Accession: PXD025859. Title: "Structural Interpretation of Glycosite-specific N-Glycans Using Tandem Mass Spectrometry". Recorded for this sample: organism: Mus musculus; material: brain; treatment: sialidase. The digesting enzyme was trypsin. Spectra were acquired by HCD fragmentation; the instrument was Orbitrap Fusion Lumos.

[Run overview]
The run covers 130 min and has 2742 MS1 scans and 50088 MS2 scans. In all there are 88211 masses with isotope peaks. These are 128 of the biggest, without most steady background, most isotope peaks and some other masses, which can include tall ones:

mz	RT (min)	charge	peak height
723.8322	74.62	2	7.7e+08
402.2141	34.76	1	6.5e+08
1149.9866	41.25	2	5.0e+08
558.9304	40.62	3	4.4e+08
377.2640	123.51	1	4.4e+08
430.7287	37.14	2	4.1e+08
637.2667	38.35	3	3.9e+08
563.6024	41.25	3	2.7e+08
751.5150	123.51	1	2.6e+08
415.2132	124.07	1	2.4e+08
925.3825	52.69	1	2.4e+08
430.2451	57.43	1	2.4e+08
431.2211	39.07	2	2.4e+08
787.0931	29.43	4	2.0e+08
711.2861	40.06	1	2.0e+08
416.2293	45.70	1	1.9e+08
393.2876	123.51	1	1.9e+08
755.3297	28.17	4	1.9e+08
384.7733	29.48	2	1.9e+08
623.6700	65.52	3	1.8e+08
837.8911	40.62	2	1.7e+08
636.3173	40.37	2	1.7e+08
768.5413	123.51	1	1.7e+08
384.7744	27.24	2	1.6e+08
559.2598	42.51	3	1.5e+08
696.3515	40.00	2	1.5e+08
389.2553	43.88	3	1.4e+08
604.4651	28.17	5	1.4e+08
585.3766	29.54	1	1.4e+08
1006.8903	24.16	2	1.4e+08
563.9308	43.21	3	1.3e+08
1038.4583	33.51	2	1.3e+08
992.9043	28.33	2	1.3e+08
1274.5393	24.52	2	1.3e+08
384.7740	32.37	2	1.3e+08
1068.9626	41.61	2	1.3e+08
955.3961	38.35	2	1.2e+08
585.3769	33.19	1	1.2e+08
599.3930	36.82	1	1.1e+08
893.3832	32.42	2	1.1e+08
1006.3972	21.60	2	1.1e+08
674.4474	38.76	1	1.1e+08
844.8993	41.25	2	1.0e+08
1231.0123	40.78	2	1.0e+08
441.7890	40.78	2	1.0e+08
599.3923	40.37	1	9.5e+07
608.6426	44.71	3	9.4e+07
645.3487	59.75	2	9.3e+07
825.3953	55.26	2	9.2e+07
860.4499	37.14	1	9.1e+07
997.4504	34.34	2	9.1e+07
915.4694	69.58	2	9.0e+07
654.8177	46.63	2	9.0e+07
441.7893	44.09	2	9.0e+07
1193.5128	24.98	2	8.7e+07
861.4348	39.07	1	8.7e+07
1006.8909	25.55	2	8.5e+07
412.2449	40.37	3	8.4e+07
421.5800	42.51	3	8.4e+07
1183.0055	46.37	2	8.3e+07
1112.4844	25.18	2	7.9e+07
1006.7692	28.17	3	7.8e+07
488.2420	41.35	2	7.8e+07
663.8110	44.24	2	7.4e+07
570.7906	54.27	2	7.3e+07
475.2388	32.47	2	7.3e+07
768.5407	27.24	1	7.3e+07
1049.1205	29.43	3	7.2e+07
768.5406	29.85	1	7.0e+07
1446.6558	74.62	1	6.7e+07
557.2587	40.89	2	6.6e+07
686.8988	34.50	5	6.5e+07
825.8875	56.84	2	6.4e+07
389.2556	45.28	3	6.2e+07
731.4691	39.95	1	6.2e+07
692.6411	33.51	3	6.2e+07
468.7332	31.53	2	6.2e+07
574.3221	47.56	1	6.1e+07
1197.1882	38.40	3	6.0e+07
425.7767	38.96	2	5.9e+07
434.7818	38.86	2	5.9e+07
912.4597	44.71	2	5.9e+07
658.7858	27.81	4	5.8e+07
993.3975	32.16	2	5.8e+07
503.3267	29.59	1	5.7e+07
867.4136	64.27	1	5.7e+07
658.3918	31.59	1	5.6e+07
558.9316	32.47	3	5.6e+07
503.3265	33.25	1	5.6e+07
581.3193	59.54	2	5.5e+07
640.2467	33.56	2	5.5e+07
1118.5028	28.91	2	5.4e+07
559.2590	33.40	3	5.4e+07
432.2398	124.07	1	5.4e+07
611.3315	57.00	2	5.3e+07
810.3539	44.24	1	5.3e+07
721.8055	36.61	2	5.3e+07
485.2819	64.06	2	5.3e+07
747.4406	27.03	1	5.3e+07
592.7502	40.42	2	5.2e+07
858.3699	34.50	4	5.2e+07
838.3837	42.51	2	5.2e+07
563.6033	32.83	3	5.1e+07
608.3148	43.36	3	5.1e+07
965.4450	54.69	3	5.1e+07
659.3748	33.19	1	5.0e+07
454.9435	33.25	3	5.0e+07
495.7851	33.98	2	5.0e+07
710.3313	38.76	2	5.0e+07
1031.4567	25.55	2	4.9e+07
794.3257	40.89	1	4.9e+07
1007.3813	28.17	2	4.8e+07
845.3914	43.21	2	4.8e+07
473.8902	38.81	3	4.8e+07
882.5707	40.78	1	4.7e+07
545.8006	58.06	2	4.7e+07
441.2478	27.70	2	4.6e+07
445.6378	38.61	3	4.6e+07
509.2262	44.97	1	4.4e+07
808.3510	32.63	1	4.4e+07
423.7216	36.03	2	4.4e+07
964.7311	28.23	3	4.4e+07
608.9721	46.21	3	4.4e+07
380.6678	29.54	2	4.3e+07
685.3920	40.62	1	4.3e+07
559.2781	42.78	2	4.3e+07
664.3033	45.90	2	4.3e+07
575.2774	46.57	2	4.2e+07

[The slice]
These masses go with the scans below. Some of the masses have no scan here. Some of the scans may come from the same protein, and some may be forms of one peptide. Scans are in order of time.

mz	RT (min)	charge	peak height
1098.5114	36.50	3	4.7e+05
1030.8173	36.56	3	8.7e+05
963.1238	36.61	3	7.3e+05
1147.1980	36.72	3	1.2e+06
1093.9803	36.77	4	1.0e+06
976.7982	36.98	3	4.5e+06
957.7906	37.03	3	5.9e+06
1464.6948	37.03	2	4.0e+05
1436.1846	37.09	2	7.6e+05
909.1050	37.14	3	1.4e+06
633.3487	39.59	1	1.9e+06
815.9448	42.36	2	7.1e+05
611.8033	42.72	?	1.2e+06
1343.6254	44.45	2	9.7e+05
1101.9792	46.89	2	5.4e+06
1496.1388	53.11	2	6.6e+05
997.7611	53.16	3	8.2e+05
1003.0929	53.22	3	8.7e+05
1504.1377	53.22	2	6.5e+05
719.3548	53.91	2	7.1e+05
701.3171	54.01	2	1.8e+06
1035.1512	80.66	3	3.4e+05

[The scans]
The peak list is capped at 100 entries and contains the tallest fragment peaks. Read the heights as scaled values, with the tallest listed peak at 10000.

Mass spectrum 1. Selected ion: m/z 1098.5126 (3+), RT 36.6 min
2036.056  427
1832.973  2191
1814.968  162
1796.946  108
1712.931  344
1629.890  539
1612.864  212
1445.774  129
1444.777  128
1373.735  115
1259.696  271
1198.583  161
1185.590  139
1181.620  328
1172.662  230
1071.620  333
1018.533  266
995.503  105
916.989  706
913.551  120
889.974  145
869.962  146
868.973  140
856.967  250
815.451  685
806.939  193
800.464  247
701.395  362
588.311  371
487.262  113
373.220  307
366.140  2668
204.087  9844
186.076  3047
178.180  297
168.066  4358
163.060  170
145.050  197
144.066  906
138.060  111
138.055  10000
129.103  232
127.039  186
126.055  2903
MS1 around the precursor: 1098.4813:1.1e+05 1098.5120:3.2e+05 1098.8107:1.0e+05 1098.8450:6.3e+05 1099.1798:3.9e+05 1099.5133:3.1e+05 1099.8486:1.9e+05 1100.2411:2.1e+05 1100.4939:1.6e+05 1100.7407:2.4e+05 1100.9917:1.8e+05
Assignment: GKANSTGTLVITNPTR carrying about 1664 Da of N-glycan of unsettled composition
ID confidence: 90%
Not ruled out: none in contention
Source protein: Contactin-1 (Cntn1, P12960)
Peak annotations: HexNAc fragment (138.055), HexNAc fragment (144.066), HexNAc-2H2O (168.066), HexNAc-H2O (186.076), HexNAc (204.087), HexHexNAc (366.140), y3 (373.220), y4 (487.262), y5 (588.311), y6 (701.395), y7 (800.464), Y0²⁺ (815.451), y8 (913.551), Y1²⁺ (916.989), Y2²⁺ (1018.533), y10 (1071.620), y11 (1172.662), y12 (1259.696), y13 (1373.735), y14 (1444.777), y14 M+1 (1445.774), Y0 (1629.890), Y1 (1832.973), Y2 (2036.056)

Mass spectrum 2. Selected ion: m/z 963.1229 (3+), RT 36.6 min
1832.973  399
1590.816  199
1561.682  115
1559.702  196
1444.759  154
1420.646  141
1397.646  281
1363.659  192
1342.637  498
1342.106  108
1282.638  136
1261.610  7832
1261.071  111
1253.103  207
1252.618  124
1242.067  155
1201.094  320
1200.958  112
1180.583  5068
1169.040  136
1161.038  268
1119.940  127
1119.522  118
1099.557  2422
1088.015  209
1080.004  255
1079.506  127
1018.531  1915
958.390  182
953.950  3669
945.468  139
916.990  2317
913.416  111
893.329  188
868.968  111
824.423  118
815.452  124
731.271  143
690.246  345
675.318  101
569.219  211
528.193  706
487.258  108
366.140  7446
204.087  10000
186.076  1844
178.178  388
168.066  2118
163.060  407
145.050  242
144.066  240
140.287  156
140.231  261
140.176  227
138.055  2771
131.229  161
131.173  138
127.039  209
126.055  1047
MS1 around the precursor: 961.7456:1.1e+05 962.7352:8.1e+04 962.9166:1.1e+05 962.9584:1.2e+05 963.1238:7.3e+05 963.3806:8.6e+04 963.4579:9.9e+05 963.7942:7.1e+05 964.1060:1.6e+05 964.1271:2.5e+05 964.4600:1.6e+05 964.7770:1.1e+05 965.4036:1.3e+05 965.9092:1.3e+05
Assignment: not identified

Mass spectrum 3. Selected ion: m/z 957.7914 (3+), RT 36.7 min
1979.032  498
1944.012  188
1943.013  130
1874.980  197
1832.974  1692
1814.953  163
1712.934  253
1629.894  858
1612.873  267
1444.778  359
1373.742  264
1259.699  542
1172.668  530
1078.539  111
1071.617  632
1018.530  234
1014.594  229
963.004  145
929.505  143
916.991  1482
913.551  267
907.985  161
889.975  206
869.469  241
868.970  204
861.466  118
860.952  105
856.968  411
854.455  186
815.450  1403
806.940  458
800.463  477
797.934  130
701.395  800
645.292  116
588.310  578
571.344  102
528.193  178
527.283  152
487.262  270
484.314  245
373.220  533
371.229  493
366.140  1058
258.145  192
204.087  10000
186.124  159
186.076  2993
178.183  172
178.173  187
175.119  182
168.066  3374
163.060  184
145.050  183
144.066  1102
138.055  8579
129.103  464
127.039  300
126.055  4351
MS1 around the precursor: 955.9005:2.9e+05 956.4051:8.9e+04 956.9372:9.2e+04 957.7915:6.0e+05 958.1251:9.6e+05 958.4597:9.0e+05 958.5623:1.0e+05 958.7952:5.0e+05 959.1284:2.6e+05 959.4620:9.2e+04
Assignment: GKAN(HexNAc3Hex3Fuc1)STGTLVITNPTR
ID confidence: 90%
Not ruled out: none in contention
Source protein: Contactin-1 (Cntn1, P12960)
Peak annotations: HexNAc fragment (138.055), HexNAc fragment (144.066), HexNAc-2H2O (168.066), y1 (175.119), HexNAc-H2O (186.076), b2 (186.124), HexNAc (204.087), HexHexNAc (366.140), int GTLV (371.229), y3 (373.220), y4 (487.262), Hex2HexNAc (528.193), y5 (588.310), y6 (701.395), y7 (800.463), Y0²⁺ (815.450), y8 (913.551), Y1²⁺ (916.991), b10 (929.505), y9 (1014.594), Y2²⁺ (1018.530), y10 (1071.617), y11 (1172.668), y12 (1259.699), y13 (1373.742), y14 (1444.778), Y0 (1629.894), Y1 (1832.974), Y1+Fuc (1979.032)

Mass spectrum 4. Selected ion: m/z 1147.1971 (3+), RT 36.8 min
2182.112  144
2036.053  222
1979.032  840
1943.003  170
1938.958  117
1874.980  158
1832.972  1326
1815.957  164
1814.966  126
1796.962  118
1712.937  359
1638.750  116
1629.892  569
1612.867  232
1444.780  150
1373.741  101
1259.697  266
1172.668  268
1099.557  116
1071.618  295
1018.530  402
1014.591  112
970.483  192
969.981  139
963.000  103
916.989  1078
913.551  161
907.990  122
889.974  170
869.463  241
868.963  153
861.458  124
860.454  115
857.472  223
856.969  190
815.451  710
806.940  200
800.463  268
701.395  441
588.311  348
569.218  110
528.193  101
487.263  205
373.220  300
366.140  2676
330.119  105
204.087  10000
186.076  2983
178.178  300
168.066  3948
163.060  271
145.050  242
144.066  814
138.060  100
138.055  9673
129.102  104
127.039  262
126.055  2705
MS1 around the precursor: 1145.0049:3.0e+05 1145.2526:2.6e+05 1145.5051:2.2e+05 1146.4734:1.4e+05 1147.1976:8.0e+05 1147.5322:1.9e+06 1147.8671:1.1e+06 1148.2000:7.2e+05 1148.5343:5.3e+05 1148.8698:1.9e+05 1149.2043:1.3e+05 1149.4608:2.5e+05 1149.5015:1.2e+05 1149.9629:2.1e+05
Assignment: GKAN(HexNAc5Hex4Fuc1)STGTLVITNPTR
ID confidence: 90%
Not ruled out: none in contention
Source protein: Contactin-1 (Cntn1, P12960)
Peak annotations: HexNAc fragment (138.055), HexNAc fragment (144.066), HexNAc-2H2O (168.066), HexNAc-H2O (186.076), HexNAc (204.087), HexHexNAc (366.140), y3 (373.220), y4 (487.263), Hex2HexNAc (528.193), y5 (588.311), y6 (701.395), y7 (800.463), Y0²⁺ (815.451), y8 (913.551), Y1²⁺ (916.989), y9 (1014.591), Y2²⁺ (1018.530), y10 (1071.618), Y3²⁺ (1099.557), y11 (1172.668), y12 (1259.697), y13 (1373.741), y14 (1444.780), Y0 (1629.892), Y1 (1832.972), Y1+Fuc (1979.032), Y2 (2036.053), Y2+Fuc (2182.112)

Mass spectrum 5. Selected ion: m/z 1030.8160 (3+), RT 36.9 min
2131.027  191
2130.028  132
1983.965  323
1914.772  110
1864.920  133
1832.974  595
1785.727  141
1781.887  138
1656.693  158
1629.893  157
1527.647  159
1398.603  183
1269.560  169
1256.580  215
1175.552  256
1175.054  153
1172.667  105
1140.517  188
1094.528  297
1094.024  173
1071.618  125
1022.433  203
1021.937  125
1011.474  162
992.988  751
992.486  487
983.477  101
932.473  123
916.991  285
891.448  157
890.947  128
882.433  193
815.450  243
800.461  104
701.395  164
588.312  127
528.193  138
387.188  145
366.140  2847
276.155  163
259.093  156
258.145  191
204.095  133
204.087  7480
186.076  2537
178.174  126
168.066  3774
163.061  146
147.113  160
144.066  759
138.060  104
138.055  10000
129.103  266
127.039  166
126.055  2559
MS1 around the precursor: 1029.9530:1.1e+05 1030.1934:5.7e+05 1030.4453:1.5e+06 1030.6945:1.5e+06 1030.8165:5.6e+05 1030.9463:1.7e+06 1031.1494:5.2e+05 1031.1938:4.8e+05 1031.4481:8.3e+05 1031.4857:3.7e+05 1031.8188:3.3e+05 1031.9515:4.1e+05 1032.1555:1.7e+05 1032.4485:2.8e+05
Assignment: GKAN(HexNAc4Hex4)STGTLVITNPTR
ID confidence: 90%
Not ruled out: none in contention
Source protein: Contactin-1 (Cntn1, P12960)
Peak annotations: HexNAc fragment (138.055), HexNAc fragment (144.066), HexNAc-2H2O (168.066), HexNAc-H2O (186.076), HexNAc (204.087), HexHexNAc (366.140), Hex2HexNAc (528.193), y5 (588.312), y6 (701.395), y7 (800.461), Y0²⁺ (815.450), Y1²⁺ (916.991), y10 (1071.618), y11 (1172.667), Y0 (1629.893), Y1 (1832.974)

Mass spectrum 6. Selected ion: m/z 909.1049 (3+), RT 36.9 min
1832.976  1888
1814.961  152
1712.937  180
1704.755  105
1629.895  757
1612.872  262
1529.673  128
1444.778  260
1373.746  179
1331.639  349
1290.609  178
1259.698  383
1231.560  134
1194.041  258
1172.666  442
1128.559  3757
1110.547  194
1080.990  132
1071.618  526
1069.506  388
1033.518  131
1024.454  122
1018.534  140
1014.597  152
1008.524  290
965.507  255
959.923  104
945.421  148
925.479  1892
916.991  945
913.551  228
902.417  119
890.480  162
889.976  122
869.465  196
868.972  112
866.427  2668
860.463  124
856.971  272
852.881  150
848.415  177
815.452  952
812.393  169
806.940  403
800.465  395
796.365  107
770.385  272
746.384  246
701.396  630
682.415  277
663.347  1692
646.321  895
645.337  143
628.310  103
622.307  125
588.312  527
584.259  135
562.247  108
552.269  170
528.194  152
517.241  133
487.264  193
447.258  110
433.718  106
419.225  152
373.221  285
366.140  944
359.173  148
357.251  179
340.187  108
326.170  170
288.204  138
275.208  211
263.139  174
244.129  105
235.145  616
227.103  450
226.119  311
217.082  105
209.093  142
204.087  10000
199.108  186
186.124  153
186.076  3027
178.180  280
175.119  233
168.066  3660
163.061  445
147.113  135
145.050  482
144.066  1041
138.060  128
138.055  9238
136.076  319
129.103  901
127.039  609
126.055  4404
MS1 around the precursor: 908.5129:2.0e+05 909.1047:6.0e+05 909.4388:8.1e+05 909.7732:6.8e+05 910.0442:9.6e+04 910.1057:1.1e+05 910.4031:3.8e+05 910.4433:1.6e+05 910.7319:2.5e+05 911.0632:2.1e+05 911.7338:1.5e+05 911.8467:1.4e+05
Assignment: GKAN(HexNAc3Hex3)STGTLVITNPTR
ID confidence: 90%
Not ruled out: none in contention
Source protein: Contactin-1 (Cntn1, P12960)
Peak annotations: HexNAc fragment (138.055), HexNAc fragment (144.066), HexNAc-2H2O (168.066), y1 (175.119), HexNAc-H2O (186.076), b2 (186.124), int PT (199.108), HexNAc (204.087), HexHexNAc (366.140), y3 (373.221), y4 (487.264), Hex2HexNAc (528.194), y5 (588.312), y6 (701.396), y7 (800.465), Y0²⁺ (815.452), y8 (913.551), Y1²⁺ (916.991), y9 (1014.597), Y2²⁺ (1018.534), y10 (1071.618), y11 (1172.666), y12 (1259.698), y13 (1373.746), y14 (1444.778), Y0 (1629.895), Y1 (1832.976)

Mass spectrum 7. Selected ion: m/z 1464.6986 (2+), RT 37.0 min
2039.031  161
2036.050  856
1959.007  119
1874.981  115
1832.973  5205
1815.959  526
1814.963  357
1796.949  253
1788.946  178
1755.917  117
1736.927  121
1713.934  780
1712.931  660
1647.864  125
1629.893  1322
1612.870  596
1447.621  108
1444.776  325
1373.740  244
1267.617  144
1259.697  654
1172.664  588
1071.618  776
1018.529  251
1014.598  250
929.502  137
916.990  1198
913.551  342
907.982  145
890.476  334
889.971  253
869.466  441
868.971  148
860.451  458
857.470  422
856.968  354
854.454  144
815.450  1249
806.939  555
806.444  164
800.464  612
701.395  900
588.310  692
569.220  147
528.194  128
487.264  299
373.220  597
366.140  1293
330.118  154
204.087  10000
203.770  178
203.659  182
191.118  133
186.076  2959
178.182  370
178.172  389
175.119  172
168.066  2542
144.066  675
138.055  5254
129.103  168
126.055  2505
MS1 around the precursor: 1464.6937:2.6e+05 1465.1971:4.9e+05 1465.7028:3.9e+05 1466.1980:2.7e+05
Assignment: GKANSTGTLVITNPTR carrying about 1298 Da of N-glycan of unsettled composition
ID confidence: 90%
Not ruled out: none in contention
Source protein: Contactin-1 (Cntn1, P12960)
Peak annotations: HexNAc fragment (138.055), HexNAc fragment (144.066), HexNAc-2H2O (168.066), y1 (175.119), HexNAc-H2O (186.076), HexNAc (204.087), HexHexNAc (366.140), y3 (373.220), y4 (487.264), Hex2HexNAc (528.194), y5 (588.310), y6 (701.395), y7 (800.464), Y0²⁺ (815.450), y8 (913.551), Y1²⁺ (916.990), b10 (929.502), y9 (1014.598), Y2²⁺ (1018.529), y10 (1071.618), y11 (1172.664), y12 (1259.697), y13 (1373.740), y14 (1444.776), Y0 (1629.893), Y1 (1832.973), Y2 (2036.050)

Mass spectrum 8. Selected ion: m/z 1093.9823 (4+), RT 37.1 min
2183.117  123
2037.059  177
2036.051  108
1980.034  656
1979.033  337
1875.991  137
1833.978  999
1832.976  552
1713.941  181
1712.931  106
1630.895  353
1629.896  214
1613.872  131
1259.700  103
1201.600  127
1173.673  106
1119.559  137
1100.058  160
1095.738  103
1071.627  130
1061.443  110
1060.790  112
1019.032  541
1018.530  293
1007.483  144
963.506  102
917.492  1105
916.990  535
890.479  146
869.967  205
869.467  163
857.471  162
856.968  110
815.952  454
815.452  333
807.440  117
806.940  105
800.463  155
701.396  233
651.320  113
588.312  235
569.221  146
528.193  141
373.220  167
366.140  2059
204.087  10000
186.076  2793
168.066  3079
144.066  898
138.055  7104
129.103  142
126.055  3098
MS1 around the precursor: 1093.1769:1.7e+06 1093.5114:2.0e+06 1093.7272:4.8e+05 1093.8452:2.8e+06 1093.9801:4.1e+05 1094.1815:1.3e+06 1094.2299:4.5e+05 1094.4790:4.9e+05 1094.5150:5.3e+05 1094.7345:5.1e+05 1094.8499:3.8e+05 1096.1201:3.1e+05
Assignment: GKANSTGTLVITNPTR, glycosylated (about 2741 Da of glycan, composition uncertain), taking the precursor as the M+2 isotope peak
ID confidence: 90%
Not ruled out: none in contention
Source protein: Contactin-1 (Cntn1, P12960)
Peak annotations: HexNAc fragment (138.055), HexNAc fragment (144.066), HexNAc-2H2O (168.066), HexNAc-H2O (186.076), HexNAc (204.087), HexHexNAc (366.140), y3 (373.220), Hex2HexNAc (528.193), y5 (588.312), y6 (701.396), y7 (800.463), Y0²⁺ (815.452), Y0²⁺ M+1 (815.952), Y1²⁺ (916.990), Y1²⁺ M+1 (917.492), Y2²⁺ (1018.530), Y2²⁺ M+1 (1019.032), y10 (1071.627), y12 (1259.700), Y0 (1629.896), Y0 M+1 (1630.895), Y1 (1832.976), Y1 M+1 (1833.978), Y1+Fuc (1979.033), Y1+Fuc M+1 (1980.034), Y2 (2036.051), Y2 M+1 (2037.059)

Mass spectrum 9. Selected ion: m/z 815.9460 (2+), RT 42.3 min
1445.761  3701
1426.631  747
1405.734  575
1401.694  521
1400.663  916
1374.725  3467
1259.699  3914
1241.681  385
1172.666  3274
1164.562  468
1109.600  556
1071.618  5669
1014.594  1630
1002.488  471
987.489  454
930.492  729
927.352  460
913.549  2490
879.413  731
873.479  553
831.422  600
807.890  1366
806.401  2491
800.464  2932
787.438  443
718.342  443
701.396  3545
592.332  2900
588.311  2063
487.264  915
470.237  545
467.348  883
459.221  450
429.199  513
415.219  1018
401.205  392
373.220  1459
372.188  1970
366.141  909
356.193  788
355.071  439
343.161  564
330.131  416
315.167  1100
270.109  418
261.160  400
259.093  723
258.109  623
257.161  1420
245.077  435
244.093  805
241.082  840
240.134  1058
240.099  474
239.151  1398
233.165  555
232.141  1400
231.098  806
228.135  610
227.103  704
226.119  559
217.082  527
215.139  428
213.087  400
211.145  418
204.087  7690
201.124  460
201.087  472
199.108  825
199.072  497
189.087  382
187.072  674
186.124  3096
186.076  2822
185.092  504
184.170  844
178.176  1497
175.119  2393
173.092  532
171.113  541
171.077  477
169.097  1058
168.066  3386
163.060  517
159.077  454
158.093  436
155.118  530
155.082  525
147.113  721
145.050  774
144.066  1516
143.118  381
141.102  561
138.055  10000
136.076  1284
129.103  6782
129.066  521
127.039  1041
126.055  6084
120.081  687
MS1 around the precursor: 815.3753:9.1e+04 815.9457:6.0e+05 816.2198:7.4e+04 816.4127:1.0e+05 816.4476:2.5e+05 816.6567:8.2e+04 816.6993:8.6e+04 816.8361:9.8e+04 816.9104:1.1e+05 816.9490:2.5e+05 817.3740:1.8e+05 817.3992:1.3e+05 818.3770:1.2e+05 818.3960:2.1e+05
Assignment: GKAN(deam)STGTLVITNPTR
ID confidence: 99%
Not ruled out: none in contention
Source protein: Contactin-1 (Cntn1, P12960)
Peak annotations: y1-NH3 (158.093), b2-NH3 (169.097), y1 (175.119), b2 (186.124), b3-H2O (239.151), b3-NH3 (240.134), b3 (257.161), int KAN(deam) (315.167), y3-NH3 (356.193), b4 (372.188), y3 (373.220), b5 (459.221), y4-NH3 (470.237), y4 (487.264), y5 (588.311), y6 (701.396), b8 (718.342), y15²⁺ (787.438), y7 (800.464), b9 (831.422), y8 (913.549), b10 (930.492), y9 (1014.594), y10 (1071.618), y11 (1172.666), y12-H2O (1241.681), y12 (1259.699), y13 (1374.725), y14 (1445.761)

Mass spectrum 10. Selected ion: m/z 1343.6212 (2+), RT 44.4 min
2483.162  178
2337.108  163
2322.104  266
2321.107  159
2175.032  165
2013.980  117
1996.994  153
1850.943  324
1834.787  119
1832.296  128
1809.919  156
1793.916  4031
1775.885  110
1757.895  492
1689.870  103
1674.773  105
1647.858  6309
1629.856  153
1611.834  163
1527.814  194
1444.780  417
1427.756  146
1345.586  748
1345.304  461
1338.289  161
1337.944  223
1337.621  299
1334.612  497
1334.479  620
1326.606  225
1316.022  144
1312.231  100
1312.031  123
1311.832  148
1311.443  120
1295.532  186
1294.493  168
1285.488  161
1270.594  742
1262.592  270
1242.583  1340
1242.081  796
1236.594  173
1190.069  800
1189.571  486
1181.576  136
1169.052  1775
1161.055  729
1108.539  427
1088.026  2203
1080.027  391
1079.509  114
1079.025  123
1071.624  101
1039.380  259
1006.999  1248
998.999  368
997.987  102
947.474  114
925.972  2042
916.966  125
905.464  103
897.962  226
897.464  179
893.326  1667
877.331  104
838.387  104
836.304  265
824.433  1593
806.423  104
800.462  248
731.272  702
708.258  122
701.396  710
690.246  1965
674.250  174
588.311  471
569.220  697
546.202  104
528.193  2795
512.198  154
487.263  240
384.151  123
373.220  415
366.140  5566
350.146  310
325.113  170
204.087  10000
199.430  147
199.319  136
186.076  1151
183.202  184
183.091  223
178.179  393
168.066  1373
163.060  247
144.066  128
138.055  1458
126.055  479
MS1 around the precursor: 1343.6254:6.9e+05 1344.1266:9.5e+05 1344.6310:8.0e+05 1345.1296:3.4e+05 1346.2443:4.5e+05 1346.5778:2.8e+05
Assignment: AN(HexNAc3Hex3Fuc1)STGTLVITNPTR
ID confidence: 90%
Not ruled out: none in contention
Source protein: Contactin-1 (Cntn1, P12960)
Peak annotations: HexNAc fragment (138.055), HexNAc fragment (144.066), HexNAc-2H2O (168.066), HexNAc-H2O (186.076), HexNAc (204.087), HexHexNAc (366.140), y3 (373.220), y4 (487.263), HexHexNAcFuc (512.198), Hex2HexNAc (528.193), y5 (588.311), y6 (701.396), y7 (800.462), Y1²⁺ (824.433), Y1+Fuc²⁺ (897.464), Y1+Fuc²⁺ M+1 (897.962), Y2²⁺ (925.972), Y2+Fuc²⁺ (998.999), Y3²⁺ (1006.999), y10 (1071.624), Y4²⁺ (1088.026), Y5²⁺ (1169.052), Y0 (1444.780), Y1 (1647.858), Y1+Fuc (1793.916), Y2 (1850.943), Y2+Fuc (1996.994), Y4 (2175.032), Y5 (2337.108)

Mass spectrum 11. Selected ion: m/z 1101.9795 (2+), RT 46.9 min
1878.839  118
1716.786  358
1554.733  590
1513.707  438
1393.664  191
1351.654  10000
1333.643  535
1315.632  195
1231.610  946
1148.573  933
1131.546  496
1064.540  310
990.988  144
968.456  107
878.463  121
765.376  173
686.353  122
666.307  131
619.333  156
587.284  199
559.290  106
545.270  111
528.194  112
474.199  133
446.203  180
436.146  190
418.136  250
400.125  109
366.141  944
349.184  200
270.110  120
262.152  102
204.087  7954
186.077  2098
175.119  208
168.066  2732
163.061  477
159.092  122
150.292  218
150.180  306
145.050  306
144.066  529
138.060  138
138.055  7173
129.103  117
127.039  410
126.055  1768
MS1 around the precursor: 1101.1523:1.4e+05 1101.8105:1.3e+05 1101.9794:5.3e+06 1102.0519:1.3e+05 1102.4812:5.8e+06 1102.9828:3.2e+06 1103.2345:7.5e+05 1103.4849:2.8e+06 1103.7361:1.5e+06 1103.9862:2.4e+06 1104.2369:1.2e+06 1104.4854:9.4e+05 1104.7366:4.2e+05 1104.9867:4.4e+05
Assignment: GTEWLVN(HexNAc2Hex4)SSR
ID confidence: 90%
Not ruled out: none in contention
Source protein: Contactin-1 (Cntn1, P12960)
Peak annotations: HexNAc fragment (138.055), HexNAc fragment (144.066), W immonium (159.092), HexNAc-2H2O (168.066), y1 (175.119), HexNAc-H2O (186.077), HexNAc (204.087), y2 (262.152), b3-H2O (270.110), y3 (349.184), HexHexNAc (366.141), y4-NH3 (446.203), b4 (474.199), Hex2HexNAc (528.194), y5-NH3 (545.270), a5 (559.290), b5 (587.284), b6 (686.353), Y0 (1148.573), Y1 (1351.654), Y2 (1554.733), Y3 (1716.786), Y4 (1878.839)

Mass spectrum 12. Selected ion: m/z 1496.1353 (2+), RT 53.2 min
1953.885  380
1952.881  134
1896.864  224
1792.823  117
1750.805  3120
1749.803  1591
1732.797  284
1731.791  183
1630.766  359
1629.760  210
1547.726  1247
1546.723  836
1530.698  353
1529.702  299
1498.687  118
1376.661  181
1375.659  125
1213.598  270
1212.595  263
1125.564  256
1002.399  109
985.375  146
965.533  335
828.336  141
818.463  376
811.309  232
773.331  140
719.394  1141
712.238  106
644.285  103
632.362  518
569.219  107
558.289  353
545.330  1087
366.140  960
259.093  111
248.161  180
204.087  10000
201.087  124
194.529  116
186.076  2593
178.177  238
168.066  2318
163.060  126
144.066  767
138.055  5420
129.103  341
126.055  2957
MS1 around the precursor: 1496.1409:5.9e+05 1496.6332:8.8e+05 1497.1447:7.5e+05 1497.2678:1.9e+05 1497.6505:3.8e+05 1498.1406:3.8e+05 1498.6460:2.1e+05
Assignment: GNYSC(cam)FVSSPSITK plus an N-glycan near 1445 Da; its composition is open
ID confidence: 90%
Not ruled out: none in contention
Source protein: Contactin-1 (Cntn1, P12960)
Peak annotations: y1-H2O (129.103), HexNAc fragment (138.055), HexNAc fragment (144.066), HexNAc-2H2O (168.066), HexNAc-H2O (186.076), HexNAc (204.087), y2 (248.161), HexHexNAc (366.140), y5 (545.330), y6 (632.362), b6-NH3 (712.238), y7 (719.394), b7-NH3 (811.309), y8 (818.463), b7 (828.336), y9 (965.533), b9-NH3 (985.375), b9 (1002.399), y10 (1125.564), y11 (1212.595), y11 M+1 (1213.598), y12 (1375.659), y12 M+1 (1376.661), Y0 (1546.723), Y0 M+1 (1547.726), Y1 (1749.803), Y1 M+1 (1750.805), Y2 (1952.881)

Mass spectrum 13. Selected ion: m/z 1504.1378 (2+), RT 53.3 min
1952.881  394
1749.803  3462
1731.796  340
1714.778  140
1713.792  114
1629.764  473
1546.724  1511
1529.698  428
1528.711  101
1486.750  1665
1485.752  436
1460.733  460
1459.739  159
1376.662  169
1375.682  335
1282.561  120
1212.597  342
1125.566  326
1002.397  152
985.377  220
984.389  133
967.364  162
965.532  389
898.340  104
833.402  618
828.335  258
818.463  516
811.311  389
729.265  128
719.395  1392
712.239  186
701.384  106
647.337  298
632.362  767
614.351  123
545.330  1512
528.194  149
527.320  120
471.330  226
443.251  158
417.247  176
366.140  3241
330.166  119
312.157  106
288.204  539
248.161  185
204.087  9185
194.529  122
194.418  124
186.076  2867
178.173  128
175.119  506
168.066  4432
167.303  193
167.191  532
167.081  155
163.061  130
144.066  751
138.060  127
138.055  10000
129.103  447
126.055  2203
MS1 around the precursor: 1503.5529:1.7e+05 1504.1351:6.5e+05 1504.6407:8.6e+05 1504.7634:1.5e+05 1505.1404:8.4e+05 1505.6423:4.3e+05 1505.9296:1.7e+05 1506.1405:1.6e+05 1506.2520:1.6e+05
Assignment: GN(HexNAc4Hex4)YSC(cam)FVSSPSITK
ID confidence: 90%
Not ruled out: none in contention
Source protein: Contactin-1 (Cntn1, P12960)
Peak annotations: y1-H2O (129.103), HexNAc fragment (138.055), HexNAc fragment (144.066), HexNAc-2H2O (168.066), HexNAc-H2O (186.076), HexNAc (204.087), y2 (248.161), HexHexNAc (366.140), y5-H2O (527.320), Hex2HexNAc (528.194), y5 (545.330), y6-H2O (614.351), y6 (632.362), y7-H2O (701.384), b6-NH3 (712.239), y7 (719.395), b6 (729.265), b7-NH3 (811.311), y8 (818.463), b7 (828.335), b8-NH3 (898.340), y9 (965.532), b9-H2O (984.389), b9-NH3 (985.377), b9 (1002.397), y10 (1125.566), y11 (1212.597), Y0 (1546.724), Y1 (1749.803), Y2 (1952.881)

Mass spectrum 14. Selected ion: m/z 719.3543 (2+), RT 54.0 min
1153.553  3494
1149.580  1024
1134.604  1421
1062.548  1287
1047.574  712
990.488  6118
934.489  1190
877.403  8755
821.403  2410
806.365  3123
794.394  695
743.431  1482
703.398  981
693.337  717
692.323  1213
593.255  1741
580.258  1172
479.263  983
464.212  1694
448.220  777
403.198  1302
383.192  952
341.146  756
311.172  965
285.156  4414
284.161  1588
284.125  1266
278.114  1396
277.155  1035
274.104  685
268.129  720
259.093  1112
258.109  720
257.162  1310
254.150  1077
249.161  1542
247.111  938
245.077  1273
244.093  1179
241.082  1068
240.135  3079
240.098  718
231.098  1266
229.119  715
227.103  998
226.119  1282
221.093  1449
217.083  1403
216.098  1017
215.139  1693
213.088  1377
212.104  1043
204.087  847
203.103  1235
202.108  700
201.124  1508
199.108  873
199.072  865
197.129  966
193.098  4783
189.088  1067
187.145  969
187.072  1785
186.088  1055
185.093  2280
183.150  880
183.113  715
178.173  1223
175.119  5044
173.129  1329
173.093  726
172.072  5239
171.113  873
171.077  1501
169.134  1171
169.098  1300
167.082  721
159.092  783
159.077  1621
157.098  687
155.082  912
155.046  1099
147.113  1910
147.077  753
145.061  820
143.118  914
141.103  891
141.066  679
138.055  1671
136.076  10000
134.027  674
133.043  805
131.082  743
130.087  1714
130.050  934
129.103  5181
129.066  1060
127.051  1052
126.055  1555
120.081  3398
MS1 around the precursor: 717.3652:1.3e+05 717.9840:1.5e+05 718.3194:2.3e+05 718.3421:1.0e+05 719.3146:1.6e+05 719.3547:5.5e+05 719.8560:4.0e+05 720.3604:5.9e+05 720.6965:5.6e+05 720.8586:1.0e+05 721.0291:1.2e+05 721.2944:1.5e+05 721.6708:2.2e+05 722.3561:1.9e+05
Assignment: GNLYIANVESSDR
ID confidence: 99%
Not ruled out: none in contention
Source protein: Contactin-1 (Cntn1, P12960)
Peak annotations: Y immonium (136.076), b2-NH3 (155.046), b2 (172.072), y1 (175.119), a3 (257.162), b3-NH3 (268.129), b3 (285.156), b4 (448.220), y4 (464.212), y5 (593.255), y6 (692.323), y7 (806.365), y8 (877.403), y9 (990.488), y10 (1153.553)

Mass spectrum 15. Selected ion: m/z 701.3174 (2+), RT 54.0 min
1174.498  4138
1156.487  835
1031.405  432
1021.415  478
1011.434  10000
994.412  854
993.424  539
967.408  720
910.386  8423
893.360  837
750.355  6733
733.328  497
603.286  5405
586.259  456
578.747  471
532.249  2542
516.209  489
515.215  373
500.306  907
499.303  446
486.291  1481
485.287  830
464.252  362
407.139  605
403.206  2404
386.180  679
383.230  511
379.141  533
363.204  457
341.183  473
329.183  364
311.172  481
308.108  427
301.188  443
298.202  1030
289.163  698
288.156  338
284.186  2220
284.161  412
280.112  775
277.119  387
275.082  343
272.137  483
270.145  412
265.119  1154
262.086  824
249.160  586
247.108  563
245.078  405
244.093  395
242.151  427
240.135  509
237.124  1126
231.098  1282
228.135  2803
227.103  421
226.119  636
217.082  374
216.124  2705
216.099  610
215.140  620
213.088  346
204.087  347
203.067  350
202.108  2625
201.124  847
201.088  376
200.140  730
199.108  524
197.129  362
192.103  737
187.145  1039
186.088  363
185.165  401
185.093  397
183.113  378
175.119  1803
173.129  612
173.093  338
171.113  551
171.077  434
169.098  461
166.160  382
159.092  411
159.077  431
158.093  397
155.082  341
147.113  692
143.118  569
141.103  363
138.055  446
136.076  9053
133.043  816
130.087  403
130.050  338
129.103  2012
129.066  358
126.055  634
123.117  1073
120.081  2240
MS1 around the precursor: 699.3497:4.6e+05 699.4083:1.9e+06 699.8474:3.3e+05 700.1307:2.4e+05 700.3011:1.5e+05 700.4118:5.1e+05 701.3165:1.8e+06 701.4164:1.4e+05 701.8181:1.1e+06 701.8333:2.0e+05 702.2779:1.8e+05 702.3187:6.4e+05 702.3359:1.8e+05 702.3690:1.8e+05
Assignment: GGIYTC(cam)FAENNR
ID confidence: 99%
Not ruled out: none in contention
Source protein: Contactin-1 (Cntn1, P12960)
Peak annotations: F immonium (120.081), C(cam) immonium (133.043), Y immonium (136.076), int GI-CO (143.118), y1-NH3 (158.093), int GI (171.113), int AE-CO (173.093), y1 (175.119), a3 (200.140), int AE (201.088), int EN-CO (216.099), b3 (228.135), int YT-CO (237.124), int EN (244.093), int YT-H2O (247.108), int TC(cam) (262.086), int YT (265.119), y2-NH3 (272.137), int C(cam)F-CO (280.112), y2 (289.163), int C(cam)F (308.108), y3-NH3 (386.180), y3 (403.206), y4 (532.249), y9-H2O²⁺ (578.747), y5-NH3 (586.259), y5 (603.286), y6-NH3 (733.328), y6 (750.355), y7-NH3 (893.360), y7 (910.386), y8-H2O (993.424), y8-NH3 (994.412), y8 (1011.434), y9-H2O (1156.487), y9 (1174.498)

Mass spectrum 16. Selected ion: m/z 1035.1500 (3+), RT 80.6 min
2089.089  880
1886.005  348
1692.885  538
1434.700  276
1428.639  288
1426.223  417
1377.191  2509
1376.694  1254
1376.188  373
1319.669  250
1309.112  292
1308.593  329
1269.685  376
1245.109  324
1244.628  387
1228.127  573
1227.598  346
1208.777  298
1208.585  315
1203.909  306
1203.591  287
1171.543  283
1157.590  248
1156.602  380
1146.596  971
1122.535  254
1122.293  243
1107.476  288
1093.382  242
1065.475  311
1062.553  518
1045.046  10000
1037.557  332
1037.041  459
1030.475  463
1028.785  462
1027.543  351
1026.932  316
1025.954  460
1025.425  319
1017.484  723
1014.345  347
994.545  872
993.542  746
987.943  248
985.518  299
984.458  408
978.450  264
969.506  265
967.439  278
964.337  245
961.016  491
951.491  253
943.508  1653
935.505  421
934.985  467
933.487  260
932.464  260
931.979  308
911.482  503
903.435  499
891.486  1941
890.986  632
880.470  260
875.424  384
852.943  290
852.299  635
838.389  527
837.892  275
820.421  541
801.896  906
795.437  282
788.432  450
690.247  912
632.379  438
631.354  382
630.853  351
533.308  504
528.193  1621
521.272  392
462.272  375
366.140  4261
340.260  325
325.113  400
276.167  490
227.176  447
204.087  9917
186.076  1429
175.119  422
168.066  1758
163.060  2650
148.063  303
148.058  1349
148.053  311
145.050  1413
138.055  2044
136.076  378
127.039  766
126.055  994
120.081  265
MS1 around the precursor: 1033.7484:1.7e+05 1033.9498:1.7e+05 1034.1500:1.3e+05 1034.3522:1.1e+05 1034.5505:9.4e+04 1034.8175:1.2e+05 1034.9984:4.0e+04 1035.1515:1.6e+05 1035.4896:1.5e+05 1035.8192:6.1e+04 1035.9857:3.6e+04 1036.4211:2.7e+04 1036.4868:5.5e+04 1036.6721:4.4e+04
Assignment: ILIWEDGSLEINN(HexNAc2Hex5)ITR with an M+1 precursor
ID confidence: 90%
Not ruled out: none in contention
Source protein: Contactin-1 (Cntn1, P12960)
Peak annotations: HexNAc fragment (138.055), HexNAc-2H2O (168.066), y1 (175.119), HexNAc-H2O (186.076), HexNAc (204.087), b2 (227.176), y2 (276.167), b3 (340.260), HexHexNAc (366.140), Hex2HexNAc (528.193), Y0²⁺ (943.508), b9 (1027.543), Y1²⁺ (1045.046), Y2²⁺ (1146.596), b10 (1156.602), b11 (1269.685), Y0 (1886.005), Y1 (2089.089)

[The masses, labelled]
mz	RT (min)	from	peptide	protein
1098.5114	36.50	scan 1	GKANSTGTLVITNPTR, glycosylated (about 1664 Da of glycan, composition uncertain)	Cntn1
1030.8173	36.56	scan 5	GKAN(HexNAc4Hex4)STGTLVITNPTR	Cntn1
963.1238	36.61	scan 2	unassigned	-
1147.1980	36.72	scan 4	GKAN(HexNAc5Hex4Fuc1)STGTLVITNPTR	Cntn1
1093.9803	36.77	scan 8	GKANSTGTLVITNPTR carrying about 2741 Da of N-glycan of unsettled composition, taking the precursor as the M+2 isotope peak	Cntn1
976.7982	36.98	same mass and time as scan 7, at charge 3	GKANSTGTLVITNPTR with an N-glycan of about 1298 Da, composition not settled	Cntn1
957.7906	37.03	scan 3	GKAN(HexNAc3Hex3Fuc1)STGTLVITNPTR	Cntn1
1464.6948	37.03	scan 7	GKANSTGTLVITNPTR carrying about 1298 Da of N-glycan of unsettled composition	Cntn1
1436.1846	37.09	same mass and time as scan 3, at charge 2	GKAN(HexNAc3Hex3Fuc1)STGTLVITNPTR	Cntn1
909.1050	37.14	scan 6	GKAN(HexNAc3Hex3)STGTLVITNPTR	Cntn1
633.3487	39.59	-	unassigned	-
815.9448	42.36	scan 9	GKAN(deam)STGTLVITNPTR	Cntn1
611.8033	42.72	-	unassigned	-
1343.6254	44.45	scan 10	AN(HexNAc3Hex3Fuc1)STGTLVITNPTR	Cntn1
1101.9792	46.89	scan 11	GTEWLVN(HexNAc2Hex4)SSR	Cntn1
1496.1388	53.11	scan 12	GNYSC(cam)FVSSPSITK with an N-glycan of about 1445 Da, composition not settled	Cntn1
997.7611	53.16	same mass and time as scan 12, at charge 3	GNYSC(cam)FVSSPSITK carrying about 1445 Da of N-glycan of unsettled composition	Cntn1
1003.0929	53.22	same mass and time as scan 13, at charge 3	GN(HexNAc4Hex4)YSC(cam)FVSSPSITK	Cntn1
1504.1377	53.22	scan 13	GN(HexNAc4Hex4)YSC(cam)FVSSPSITK	Cntn1
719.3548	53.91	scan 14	GNLYIANVESSDR	Cntn1
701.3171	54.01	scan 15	GGIYTC(cam)FAENNR	Cntn1
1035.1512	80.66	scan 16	ILIWEDGSLEINN(HexNAc2Hex5)ITR with an M+1 precursor	Cntn1

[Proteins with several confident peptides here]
- Scans 1, 3, 4, 5, 6, 7, 8, 9, 10, 11, 12, 13, 14, 15 and 16: 7 peptides of Contactin-1 (Cntn1, P12960). These scans cover residues 194-220, 451-476 and 479-506 of its 1020 residues.